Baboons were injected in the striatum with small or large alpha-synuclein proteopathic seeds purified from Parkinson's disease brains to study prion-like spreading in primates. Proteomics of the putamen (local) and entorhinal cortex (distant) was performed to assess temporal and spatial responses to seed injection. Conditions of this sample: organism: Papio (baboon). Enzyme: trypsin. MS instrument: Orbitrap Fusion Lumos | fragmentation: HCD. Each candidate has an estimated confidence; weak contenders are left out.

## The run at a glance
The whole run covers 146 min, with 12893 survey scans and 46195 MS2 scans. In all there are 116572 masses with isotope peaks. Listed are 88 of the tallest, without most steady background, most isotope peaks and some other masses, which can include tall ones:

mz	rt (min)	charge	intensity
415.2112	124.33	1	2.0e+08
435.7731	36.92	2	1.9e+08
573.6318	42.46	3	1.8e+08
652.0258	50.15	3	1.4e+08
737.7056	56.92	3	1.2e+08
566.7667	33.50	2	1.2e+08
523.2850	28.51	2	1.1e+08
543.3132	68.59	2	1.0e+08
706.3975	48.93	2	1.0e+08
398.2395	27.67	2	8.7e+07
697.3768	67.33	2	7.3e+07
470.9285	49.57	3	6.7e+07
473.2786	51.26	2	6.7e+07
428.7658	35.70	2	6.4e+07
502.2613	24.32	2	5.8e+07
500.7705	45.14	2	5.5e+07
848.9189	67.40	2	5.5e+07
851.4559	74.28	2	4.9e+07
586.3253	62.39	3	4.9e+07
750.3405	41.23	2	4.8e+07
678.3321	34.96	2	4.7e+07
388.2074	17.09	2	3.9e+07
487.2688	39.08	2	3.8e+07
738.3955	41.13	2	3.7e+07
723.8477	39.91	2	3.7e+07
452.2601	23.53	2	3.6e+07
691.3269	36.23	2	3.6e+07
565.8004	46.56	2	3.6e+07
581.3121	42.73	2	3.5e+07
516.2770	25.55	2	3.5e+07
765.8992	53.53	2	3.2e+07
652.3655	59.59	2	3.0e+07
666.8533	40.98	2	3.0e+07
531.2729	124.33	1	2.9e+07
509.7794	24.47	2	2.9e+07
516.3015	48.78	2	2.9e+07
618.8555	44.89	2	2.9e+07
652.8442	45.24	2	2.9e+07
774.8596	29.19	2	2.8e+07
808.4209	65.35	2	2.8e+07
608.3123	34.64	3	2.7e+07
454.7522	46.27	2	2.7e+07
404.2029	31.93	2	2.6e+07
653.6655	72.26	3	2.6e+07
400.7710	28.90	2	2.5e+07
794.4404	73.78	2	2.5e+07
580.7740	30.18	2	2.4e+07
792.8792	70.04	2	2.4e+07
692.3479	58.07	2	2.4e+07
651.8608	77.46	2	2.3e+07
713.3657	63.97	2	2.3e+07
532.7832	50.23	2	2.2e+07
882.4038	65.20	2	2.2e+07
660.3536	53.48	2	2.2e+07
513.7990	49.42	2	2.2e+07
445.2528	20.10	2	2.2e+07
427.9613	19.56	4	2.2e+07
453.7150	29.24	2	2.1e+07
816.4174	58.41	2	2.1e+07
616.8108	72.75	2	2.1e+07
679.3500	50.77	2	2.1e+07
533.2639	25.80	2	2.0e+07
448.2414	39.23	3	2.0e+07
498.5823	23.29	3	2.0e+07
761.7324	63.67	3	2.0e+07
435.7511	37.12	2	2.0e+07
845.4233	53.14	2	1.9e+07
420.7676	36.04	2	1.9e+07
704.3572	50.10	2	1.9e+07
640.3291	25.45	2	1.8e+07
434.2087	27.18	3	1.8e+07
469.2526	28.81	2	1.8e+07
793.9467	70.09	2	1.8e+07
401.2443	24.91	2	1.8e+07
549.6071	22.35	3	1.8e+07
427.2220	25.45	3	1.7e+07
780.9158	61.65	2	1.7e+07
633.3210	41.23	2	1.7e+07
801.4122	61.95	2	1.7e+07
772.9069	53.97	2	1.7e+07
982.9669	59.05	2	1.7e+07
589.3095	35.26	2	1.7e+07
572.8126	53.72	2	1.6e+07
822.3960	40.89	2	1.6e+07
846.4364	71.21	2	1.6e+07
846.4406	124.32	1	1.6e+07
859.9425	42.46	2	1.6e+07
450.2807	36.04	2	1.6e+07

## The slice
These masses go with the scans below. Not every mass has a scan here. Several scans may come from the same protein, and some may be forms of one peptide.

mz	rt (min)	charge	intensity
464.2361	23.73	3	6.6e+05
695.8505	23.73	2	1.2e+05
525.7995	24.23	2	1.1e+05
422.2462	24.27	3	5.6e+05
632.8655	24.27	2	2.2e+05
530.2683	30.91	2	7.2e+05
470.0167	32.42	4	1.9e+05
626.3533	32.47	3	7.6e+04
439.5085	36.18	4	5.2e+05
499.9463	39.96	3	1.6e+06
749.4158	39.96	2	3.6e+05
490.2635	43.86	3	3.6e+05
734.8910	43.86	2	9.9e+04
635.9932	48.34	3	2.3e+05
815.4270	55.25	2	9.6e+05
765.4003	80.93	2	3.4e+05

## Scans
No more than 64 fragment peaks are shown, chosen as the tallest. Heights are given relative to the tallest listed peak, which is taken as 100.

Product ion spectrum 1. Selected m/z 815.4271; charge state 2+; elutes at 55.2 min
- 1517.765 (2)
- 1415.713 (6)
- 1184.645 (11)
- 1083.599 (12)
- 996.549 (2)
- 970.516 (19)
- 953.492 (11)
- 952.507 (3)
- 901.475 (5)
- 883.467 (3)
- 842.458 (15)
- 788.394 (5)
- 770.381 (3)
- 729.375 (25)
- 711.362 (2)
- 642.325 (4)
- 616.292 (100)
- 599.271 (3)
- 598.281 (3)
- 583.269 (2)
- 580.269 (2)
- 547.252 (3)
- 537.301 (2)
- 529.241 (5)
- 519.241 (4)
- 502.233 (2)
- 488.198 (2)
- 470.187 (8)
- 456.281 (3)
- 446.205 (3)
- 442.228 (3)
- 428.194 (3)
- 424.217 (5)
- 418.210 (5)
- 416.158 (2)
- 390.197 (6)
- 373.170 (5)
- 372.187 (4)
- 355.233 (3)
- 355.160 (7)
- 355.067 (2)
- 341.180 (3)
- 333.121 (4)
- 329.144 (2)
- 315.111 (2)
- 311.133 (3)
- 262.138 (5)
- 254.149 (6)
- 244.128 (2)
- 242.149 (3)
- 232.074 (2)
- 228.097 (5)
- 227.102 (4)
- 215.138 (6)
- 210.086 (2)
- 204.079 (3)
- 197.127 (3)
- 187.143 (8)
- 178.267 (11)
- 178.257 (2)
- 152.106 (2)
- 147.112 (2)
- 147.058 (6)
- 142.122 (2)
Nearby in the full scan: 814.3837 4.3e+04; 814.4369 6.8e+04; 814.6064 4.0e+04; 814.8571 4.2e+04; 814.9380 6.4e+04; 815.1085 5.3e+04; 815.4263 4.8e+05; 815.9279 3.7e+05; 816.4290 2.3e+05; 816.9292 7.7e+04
Candidates: {"LTGC(+71.04)TIQLLPEQDK": "75%", "something else": "25%"}
Source protein: Microtubule associated protein 1A (MAP1A, A0A096NSP2, Papio anubis), if the peptide is right
Matched peaks: {"147.112": "y1", "187.143": "a2", "197.127": "b2-H2O", "204.079": "internal-GC(+71.04)-CO", "215.138": "b2", "227.102": "internal-PE", "232.074": "internal-GC(+71.04)", "242.149": "internal-IQ", "244.128": "y2-H2O", "254.149": "b3-H2O", "262.138": "y2", "315.111": "internal-TGC(+71.04)-H2O", "333.121": "internal-TGC(+71.04)", "355.160": "internal-PEQ", "355.233": "internal-IQL", "372.187": "y3-H2O", "373.170": "y3-NH3", "390.197": "y3", "418.210": "a4", "428.194": "b4-H2O", "446.205": "b4", "456.281": "internal-TIQL", "470.187": "internal-PEQD", "519.241": "y4", "529.241": "b5-H2O", "547.252": "b5", "598.281": "y5-H2O", "616.292": "y5", "642.325": "b6-H2O", "711.362": "y6-H2O", "729.375": "y6", "770.381": "b7-H2O", "788.394": "b7", "842.458": "y7", "883.467": "b8-H2O", "901.475": "b8", "952.507": "y8-H2O", "953.492": "y8-NH3", "970.516": "y8", "996.549": "b9-H2O", "1083.599": "y9", "1184.645": "y10", "1415.713": "y12"}

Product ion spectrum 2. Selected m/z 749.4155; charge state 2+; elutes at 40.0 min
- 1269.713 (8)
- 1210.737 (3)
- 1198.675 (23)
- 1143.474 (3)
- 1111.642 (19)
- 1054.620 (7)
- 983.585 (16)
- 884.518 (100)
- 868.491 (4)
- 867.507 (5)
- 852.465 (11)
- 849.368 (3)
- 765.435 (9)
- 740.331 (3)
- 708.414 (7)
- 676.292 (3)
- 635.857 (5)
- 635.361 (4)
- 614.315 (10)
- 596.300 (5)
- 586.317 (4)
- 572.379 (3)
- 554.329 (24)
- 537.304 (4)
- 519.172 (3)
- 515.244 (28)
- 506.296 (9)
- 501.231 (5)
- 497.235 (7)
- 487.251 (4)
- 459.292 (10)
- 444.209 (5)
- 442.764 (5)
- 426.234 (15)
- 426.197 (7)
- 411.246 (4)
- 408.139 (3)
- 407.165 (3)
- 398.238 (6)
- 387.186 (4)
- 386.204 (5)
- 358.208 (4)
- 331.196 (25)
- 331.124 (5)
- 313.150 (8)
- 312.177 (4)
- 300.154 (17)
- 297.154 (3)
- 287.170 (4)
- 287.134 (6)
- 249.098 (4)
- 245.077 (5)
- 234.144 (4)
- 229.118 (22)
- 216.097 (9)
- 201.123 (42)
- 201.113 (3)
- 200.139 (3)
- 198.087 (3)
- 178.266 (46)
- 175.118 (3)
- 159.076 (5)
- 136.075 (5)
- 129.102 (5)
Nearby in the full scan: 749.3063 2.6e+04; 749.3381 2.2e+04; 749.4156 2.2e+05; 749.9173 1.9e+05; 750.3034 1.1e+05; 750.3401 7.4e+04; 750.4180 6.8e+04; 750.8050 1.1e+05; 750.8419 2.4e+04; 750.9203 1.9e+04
Candidates: {"DLASGAVPTNLKPSK": "99%"}
Source protein: Microtubule associated protein 1A (MAP1A, A0A096NSP2, Papio anubis)
Matched peaks: {"129.102": "y1-H2O", "159.076": "internal-AS", "198.087": "internal-TN-H2O", "201.123": "a2", "216.097": "internal-TN", "229.118": "b2", "234.144": "y2", "287.134": "internal-ASGA", "300.154": "b3", "313.150": "internal-PTN", "331.196": "y3", "387.186": "b4", "426.197": "b5-H2O", "426.234": "internal-PTNL", "442.764": "y8++", "444.209": "b5", "459.292": "y4", "487.251": "a6", "497.235": "b6-H2O", "515.244": "b6", "554.329": "internal-PTNLK", "572.379": "y5", "586.317": "a7", "596.300": "b7-H2O", "614.315": "b7", "635.361": "y13++", "635.857": "y13++ isotope", "884.518": "y8", "983.585": "y9", "1054.620": "y10", "1111.642": "y11", "1198.675": "y12", "1269.713": "y13"}

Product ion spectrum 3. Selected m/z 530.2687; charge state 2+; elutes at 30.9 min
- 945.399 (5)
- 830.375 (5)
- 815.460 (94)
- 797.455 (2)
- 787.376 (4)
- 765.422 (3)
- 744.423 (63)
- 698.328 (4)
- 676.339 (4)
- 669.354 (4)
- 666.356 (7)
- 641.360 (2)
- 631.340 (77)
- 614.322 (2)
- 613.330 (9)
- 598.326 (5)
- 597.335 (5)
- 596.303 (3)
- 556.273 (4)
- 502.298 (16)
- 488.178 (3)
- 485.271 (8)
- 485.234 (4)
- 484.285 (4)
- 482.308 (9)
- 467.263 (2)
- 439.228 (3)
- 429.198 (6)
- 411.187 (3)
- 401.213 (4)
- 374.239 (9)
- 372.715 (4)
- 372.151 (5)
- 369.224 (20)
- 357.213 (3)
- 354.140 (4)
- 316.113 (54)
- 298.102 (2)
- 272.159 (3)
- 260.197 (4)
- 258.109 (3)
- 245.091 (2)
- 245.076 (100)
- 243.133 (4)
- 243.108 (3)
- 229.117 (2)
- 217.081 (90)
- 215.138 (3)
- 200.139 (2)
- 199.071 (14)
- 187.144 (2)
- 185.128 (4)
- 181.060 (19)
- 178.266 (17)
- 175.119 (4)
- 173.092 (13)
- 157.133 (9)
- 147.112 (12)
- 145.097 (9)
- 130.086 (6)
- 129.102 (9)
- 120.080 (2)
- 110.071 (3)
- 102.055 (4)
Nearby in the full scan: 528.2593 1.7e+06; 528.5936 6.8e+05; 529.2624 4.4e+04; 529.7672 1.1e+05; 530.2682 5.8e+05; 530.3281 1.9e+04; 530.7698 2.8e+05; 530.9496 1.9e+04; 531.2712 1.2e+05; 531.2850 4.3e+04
Candidates: {"DEALEQNIK": "99%"}
Source protein: Microtubule associated protein 1A (MAP1A, A0A096NSP2, Papio anubis)
Matched peaks: {"102.055": "immonium E", "129.102": "y1-H2O", "130.086": "y1-NH3", "147.112": "y1", "157.133": "internal-AL-CO", "185.128": "internal-AL", "215.138": "internal-LE-CO", "217.081": "a2", "243.108": "internal-QN", "243.133": "internal-LE", "245.076": "b2", "258.109": "internal-EQ", "260.197": "y2", "298.102": "b3-H2O", "316.113": "b3", "354.140": "internal-EQN-H2O", "357.213": "y3-NH3", "372.151": "internal-EQN", "372.715": "y6++", "374.239": "y3", "411.187": "b4-H2O", "429.198": "b4", "484.285": "y4-H2O", "485.234": "internal-LEQN", "485.271": "y4-NH3", "502.298": "y4", "613.330": "y5-H2O", "631.340": "y5", "744.423": "y6", "797.455": "y7-H2O", "815.460": "y7"}

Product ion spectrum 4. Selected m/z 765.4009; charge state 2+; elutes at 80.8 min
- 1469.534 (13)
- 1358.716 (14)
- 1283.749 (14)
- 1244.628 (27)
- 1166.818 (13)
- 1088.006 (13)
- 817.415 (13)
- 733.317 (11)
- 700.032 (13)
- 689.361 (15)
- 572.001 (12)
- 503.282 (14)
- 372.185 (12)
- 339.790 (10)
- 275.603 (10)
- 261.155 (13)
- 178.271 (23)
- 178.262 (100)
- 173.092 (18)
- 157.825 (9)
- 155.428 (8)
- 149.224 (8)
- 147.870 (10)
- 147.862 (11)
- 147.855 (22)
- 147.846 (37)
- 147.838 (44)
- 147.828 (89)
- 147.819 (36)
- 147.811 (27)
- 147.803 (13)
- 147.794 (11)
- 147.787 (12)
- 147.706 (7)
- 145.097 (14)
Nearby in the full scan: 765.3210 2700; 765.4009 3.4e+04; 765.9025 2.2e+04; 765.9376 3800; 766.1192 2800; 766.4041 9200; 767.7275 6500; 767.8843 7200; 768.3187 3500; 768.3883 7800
Candidates: {"TAIDQALQWLENK": "99%"}
Source protein: glutathione transferase (A0A2I3MAK1, Papio anubis)
Matched peaks: {"145.097": "a2", "173.092": "b2", "261.155": "y2", "372.185": "y3-H2O", "503.282": "y4", "689.361": "y5", "817.415": "y6", "1244.628": "y10"}

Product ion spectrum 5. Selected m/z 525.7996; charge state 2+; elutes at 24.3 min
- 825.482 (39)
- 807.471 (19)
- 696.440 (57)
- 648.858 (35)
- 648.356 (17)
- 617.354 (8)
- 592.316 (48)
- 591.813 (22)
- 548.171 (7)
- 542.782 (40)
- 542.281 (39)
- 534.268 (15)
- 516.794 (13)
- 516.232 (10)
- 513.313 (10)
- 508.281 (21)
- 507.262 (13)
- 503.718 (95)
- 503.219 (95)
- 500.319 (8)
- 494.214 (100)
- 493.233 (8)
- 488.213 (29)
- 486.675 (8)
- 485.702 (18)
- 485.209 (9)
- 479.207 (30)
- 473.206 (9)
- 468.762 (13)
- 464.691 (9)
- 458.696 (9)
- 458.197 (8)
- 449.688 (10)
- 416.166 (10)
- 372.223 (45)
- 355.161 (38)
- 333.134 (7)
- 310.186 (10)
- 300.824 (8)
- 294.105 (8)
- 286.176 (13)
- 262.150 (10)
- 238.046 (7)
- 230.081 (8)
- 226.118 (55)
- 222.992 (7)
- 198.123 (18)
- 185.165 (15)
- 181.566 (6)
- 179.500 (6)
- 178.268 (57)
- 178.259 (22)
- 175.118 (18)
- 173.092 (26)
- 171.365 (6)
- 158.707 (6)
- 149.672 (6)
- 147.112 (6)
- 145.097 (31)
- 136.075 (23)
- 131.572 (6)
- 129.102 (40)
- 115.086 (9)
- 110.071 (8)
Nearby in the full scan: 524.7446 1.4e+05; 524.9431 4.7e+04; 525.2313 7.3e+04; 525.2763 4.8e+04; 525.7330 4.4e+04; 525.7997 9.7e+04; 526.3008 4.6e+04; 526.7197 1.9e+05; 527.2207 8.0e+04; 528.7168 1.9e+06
Candidates: {"PQEPVKPQK": "98%"}
Source protein: Microtubule associated protein 1A (MAP1A, A0A096NSP2, Papio anubis)
Matched peaks: {"129.102": "y1-H2O", "147.112": "y1", "198.123": "a2", "226.118": "b2", "355.161": "b3", "372.223": "y3", "468.762": "y8-NH3++", "500.319": "y4", "516.794": "prec-H2O++", "696.440": "y6", "807.471": "y7-H2O", "825.482": "y7"}

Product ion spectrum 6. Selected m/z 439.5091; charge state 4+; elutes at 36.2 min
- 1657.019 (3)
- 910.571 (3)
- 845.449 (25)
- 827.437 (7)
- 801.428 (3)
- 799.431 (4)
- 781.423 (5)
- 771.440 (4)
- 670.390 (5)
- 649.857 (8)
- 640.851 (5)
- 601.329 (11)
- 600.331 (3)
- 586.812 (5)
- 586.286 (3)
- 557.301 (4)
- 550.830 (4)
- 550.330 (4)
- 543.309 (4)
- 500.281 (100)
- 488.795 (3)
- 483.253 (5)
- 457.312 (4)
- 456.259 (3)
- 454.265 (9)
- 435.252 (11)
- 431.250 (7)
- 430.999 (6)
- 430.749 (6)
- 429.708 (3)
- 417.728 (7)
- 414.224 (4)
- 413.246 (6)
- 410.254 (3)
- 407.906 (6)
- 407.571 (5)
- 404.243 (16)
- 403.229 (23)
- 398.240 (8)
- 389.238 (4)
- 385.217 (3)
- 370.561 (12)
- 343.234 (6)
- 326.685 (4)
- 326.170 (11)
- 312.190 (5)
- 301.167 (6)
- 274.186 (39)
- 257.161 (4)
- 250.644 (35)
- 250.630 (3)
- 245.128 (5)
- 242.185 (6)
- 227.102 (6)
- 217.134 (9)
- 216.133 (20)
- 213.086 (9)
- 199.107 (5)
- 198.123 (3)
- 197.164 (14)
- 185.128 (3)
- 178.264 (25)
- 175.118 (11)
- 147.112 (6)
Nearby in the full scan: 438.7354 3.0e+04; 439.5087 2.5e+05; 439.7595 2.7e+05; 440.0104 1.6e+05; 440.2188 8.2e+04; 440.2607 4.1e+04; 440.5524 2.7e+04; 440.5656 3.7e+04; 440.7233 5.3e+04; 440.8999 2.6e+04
Candidates: {"KISKPDLKPFTPEVR": "99%"}
Source protein: Microtubule associated protein 1A (MAP1A, A0A096NSP2, Papio anubis)
Matched peaks: {"175.118": "y1", "198.123": "internal-SK-H2O", "199.107": "internal-TP", "213.086": "internal-PD", "216.133": "internal-SK", "217.134": "internal-PF-CO", "227.102": "internal-PE", "242.185": "b2", "245.128": "internal-PF", "250.644": "y4++", "257.161": "y2-NH3", "274.186": "y2", "301.167": "y5++", "312.190": "b3-NH3", "326.170": "internal-PDL", "326.685": "b6-NH3++", "385.217": "y3-H2O", "403.229": "y3", "414.224": "y7-H2O++", "435.252": "prec-NH3++++", "454.265": "internal-KPDL", "457.312": "b4", "483.253": "y4-NH3", "500.281": "y4", "601.329": "y5", "640.851": "y11-H2O++", "649.857": "y11++", "827.437": "y7-H2O", "845.449": "y7", "910.571": "b8"}

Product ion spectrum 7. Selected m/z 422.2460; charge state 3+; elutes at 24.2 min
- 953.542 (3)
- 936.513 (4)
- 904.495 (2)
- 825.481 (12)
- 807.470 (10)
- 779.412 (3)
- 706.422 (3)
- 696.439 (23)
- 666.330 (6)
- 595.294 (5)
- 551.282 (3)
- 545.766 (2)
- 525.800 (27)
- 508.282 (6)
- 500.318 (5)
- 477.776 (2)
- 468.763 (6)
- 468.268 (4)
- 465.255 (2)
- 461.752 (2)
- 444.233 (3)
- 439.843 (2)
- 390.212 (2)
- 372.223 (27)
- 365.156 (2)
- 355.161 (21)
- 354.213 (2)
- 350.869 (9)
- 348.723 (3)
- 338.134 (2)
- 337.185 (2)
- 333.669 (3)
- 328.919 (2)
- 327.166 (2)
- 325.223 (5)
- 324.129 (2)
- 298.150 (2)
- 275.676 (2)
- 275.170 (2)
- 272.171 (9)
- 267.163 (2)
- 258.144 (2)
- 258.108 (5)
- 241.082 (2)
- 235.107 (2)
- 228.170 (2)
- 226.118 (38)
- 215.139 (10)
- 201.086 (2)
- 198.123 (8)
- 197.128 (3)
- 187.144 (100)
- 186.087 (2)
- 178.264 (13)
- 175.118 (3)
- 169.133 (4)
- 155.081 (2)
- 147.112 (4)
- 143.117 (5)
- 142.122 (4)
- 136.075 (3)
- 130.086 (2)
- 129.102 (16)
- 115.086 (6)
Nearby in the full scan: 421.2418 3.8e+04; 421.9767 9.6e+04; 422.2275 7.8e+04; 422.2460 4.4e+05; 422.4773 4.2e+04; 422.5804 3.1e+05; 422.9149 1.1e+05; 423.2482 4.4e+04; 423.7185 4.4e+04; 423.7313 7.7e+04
Relative to scan 5, this peptide measures about 214.13 Da heavier. The peaks in common include scan 5's y1, y3, y4, y6 and y7.
Candidates: {"TLPQEPVKPQK": "99%"}
Source protein: Microtubule associated protein 1A (MAP1A, A0A096NSP2, Papio anubis)
Matched peaks: {"129.102": "y1-H2O", "130.086": "y1-NH3", "147.112": "y1", "187.144": "a2", "197.128": "b2-H2O", "198.123": "internal-PQ-CO", "215.139": "b2", "226.118": "internal-PQ", "228.170": "internal-VK", "258.108": "internal-QE", "258.144": "y2-NH3", "275.170": "y2", "325.223": "internal-PVK", "348.723": "y6++", "350.869": "y9+++", "354.213": "y3-H2O", "355.161": "internal-PQE", "372.223": "y3", "468.268": "y8-H2O++", "468.763": "y8-NH3++", "500.318": "y4", "525.800": "y9++", "551.282": "b5-H2O", "696.439": "y6", "807.470": "y7-H2O", "825.481": "y7", "936.513": "y8-NH3", "953.542": "y8"}
Probable second peptide in the scan: KHQALQAEIAGHEPR [z=4] - y1 175.118, y2 272.171, b4 465.255, y5 595.294, y6 666.330, y7 779.412

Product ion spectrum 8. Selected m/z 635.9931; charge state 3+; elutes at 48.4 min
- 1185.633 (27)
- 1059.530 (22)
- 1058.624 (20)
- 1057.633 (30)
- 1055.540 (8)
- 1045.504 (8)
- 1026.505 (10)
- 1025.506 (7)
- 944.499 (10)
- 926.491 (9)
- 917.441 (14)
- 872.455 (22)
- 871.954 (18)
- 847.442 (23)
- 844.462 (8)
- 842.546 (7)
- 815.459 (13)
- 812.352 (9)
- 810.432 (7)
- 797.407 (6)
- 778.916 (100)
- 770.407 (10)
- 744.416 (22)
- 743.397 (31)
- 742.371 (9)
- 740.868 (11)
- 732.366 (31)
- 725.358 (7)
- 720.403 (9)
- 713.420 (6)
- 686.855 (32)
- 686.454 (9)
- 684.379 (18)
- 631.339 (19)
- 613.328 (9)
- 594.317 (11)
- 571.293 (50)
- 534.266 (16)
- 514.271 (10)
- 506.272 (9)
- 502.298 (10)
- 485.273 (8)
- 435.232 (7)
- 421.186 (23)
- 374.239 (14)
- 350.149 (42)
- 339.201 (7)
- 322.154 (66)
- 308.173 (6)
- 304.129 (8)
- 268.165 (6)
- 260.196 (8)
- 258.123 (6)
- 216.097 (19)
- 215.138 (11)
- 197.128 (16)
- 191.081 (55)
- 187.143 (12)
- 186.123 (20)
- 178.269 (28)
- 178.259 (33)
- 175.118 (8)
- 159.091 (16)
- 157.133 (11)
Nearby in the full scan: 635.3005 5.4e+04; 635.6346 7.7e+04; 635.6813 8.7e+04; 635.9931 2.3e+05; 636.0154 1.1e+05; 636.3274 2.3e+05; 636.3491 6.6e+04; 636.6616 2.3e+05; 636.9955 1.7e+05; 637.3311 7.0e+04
Compared with scan 3, the neutral mass is about 846.43 Da heavier. Shared peaks include that scan's y2, y3, y4, y5, y6 and y7.
Candidates: {"YWALGQKDEALEQNIK": "99%"}
Source protein: Microtubule associated protein 1A (MAP1A, A0A096NSP2, Papio anubis)
Matched peaks: {"159.091": "immonium W", "258.123": "internal-WA", "260.196": "y2", "322.154": "a2", "350.149": "b2", "374.239": "y3", "421.186": "b3", "485.273": "y4-NH3", "502.298": "y4", "506.272": "a4", "534.266": "b4", "594.317": "y10++", "613.328": "y5-H2O", "631.339": "y5", "686.855": "y12++", "743.397": "y13++", "744.416": "y6", "770.407": "y14-NH3++", "778.916": "y14++", "815.459": "y7", "847.442": "b7", "871.954": "y15++", "872.455": "y15++ isotope", "926.491": "y8-H2O", "944.499": "y8", "1059.530": "y9"}

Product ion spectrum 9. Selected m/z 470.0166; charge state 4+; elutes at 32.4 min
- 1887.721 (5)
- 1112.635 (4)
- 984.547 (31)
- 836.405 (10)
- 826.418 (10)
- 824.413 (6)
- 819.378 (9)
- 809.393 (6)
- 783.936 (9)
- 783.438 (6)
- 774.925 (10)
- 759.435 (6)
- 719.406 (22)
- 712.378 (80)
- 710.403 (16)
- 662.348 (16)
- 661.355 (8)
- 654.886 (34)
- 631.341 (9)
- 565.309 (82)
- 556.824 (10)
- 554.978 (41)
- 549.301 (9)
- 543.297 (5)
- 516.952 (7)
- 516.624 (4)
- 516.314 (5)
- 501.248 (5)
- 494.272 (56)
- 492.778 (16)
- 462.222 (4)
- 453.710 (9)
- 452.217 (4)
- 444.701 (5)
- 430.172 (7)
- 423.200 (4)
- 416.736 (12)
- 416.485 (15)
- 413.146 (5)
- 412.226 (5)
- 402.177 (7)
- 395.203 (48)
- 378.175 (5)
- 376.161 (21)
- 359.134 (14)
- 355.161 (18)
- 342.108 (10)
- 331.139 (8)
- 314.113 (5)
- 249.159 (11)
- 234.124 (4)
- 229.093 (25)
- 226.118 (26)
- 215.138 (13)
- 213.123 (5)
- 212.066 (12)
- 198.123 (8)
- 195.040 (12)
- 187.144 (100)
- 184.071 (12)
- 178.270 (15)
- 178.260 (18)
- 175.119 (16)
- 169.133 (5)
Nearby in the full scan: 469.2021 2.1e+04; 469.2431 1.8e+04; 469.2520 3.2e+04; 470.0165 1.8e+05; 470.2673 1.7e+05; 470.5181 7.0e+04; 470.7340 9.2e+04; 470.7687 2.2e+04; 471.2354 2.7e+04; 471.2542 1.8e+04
Compared with scan 7, this peptide measures about 612.32 Da heavier. Shared peaks include that scan's b2. Moved by the same mass, divided by the ion's charge: that scan's y1 to 759.435 (y6 here), y3 to 984.547 (y8 here), y4 to 1112.635 (y9 here), y6++ to 654.886 (y11++ here), y9+++ to 554.978 (y14+++ here).
Candidates: {"TLPQEPVKPQKDEVLR": "99%"}
Source protein: Microtubule associated protein 1A (MAP1A, A0A096NSP2, Papio anubis)
Matched peaks: {"175.119": "y1", "187.144": "a2", "215.138": "b2", "355.161": "internal-PQE", "416.485": "y14++++", "416.736": "y14++++ isotope", "452.217": "internal-PQEP", "492.778": "y8++", "516.314": "y4", "554.978": "y14+++", "556.824": "y9++", "631.341": "y5", "654.886": "y11++", "710.403": "y12-H2O++", "719.406": "y12++", "759.435": "y6", "774.925": "y13-NH3++", "783.438": "y13++", "783.936": "y13++ isotope", "984.547": "y8", "1112.635": "y9"}
Probable second peptide in the scan: NNFAVGYR [z=2] - b2 229.093, b3 376.161, y3 395.203, y4 494.272, y5 565.309, y6 712.378, y7 826.418

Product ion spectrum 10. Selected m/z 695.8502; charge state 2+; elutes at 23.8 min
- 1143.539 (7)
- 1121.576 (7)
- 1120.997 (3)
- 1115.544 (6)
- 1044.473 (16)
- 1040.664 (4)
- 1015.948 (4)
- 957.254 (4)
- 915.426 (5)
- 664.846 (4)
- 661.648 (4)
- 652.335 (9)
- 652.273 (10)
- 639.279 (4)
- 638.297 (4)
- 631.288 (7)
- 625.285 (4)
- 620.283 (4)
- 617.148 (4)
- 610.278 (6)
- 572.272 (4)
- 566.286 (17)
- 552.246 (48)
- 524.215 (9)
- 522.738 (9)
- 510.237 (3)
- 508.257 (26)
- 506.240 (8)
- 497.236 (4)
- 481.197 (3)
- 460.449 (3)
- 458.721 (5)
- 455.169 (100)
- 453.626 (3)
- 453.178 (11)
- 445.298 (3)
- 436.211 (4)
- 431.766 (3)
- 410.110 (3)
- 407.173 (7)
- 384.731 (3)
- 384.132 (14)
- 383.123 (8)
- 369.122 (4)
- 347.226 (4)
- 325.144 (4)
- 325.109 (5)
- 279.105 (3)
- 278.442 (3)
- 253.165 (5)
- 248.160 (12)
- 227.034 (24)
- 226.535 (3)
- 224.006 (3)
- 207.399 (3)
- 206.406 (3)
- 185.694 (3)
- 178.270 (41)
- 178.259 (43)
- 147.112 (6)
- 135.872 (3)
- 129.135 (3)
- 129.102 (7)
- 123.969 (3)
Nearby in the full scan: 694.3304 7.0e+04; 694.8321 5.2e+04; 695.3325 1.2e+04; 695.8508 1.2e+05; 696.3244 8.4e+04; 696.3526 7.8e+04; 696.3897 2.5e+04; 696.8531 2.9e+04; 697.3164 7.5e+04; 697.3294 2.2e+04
Candidates: {"TRHDEYLEVTK": "90%"}
Source protein: Microtubule associated protein 1A (MAP1A, A0A096NSP2, Papio anubis)
Matched peaks: {"129.102": "y1-H2O", "147.112": "y1", "248.160": "y2", "347.226": "y3", "510.237": "b4", "522.738": "b8++", "572.272": "b9++", "639.279": "b5", "915.426": "b7", "1044.473": "b8", "1115.544": "y9-H2O", "1143.539": "b9"}

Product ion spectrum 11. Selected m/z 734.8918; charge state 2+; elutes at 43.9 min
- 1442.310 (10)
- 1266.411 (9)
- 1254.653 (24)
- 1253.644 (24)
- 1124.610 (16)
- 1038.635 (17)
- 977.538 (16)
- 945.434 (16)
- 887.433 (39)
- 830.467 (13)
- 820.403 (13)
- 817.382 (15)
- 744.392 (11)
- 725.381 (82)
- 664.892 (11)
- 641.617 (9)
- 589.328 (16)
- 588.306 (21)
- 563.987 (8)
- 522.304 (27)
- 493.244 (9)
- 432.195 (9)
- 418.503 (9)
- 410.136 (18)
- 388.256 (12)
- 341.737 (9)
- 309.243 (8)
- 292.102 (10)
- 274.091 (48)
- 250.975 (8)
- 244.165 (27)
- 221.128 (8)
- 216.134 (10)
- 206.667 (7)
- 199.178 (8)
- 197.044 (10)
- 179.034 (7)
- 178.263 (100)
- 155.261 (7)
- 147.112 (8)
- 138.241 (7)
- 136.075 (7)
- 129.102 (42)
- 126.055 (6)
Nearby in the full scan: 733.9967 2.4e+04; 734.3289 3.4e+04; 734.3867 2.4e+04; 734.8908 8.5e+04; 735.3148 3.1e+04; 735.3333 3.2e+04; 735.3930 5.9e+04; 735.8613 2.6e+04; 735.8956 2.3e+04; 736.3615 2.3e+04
Candidates: {"SKEFFQINSLQK": "90%"}
Source protein: glutathione transferase (A0A2I3MAK1, Papio anubis)
Matched peaks: {"129.102": "y1-H2O", "147.112": "y1", "216.134": "b2", "388.256": "y3", "589.328": "y5", "830.467": "y7", "977.538": "y8", "1124.610": "y9", "1253.644": "y10", "1254.653": "y10 isotope"}

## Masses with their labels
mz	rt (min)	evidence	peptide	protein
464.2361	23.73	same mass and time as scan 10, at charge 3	TRHDEYLEVTK	MAP1A
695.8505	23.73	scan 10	TRHDEYLEVTK	MAP1A
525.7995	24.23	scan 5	PQEPVKPQK	MAP1A
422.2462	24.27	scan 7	TLPQEPVKPQK	MAP1A
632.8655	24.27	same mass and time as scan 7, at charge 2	TLPQEPVKPQK	MAP1A
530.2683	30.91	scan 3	DEALEQNIK	MAP1A
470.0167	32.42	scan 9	TLPQEPVKPQKDEVLR	MAP1A
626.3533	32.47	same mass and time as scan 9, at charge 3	TLPQEPVKPQKDEVLR	MAP1A
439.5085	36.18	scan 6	KISKPDLKPFTPEVR	MAP1A
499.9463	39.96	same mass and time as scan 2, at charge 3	DLASGAVPTNLKPSK	MAP1A
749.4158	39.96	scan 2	DLASGAVPTNLKPSK	MAP1A
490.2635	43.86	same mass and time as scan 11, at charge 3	SKEFFQINSLQK	glutathione transferase (A0A2I3MAK1)
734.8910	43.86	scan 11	SKEFFQINSLQK	glutathione transferase (A0A2I3MAK1)
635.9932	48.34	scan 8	YWALGQKDEALEQNIK	MAP1A
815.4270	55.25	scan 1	LTGC(+71.04)TIQLLPEQDK (uncertain)	MAP1A, if the peptide is right
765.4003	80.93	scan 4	TAIDQALQWLENK	glutathione transferase (A0A2I3MAK1)

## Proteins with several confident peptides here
- Scans 2, 3, 5, 6, 7, 8, 9 and 10: 8 peptides of Microtubule associated protein 1A (MAP1A, A0A096NSP2, Papio anubis). These scans cover residues 298-312, 458-472, 1124-1139, 1570-1585 and 2227-2237 of its 2818 residues. Scan 1 may belong here too.
- Scans 4 and 11: 2 peptides of glutathione transferase (A0A2I3MAK1, Papio anubis). These scans cover residues 42-53 and 137-149 of its 244 residues.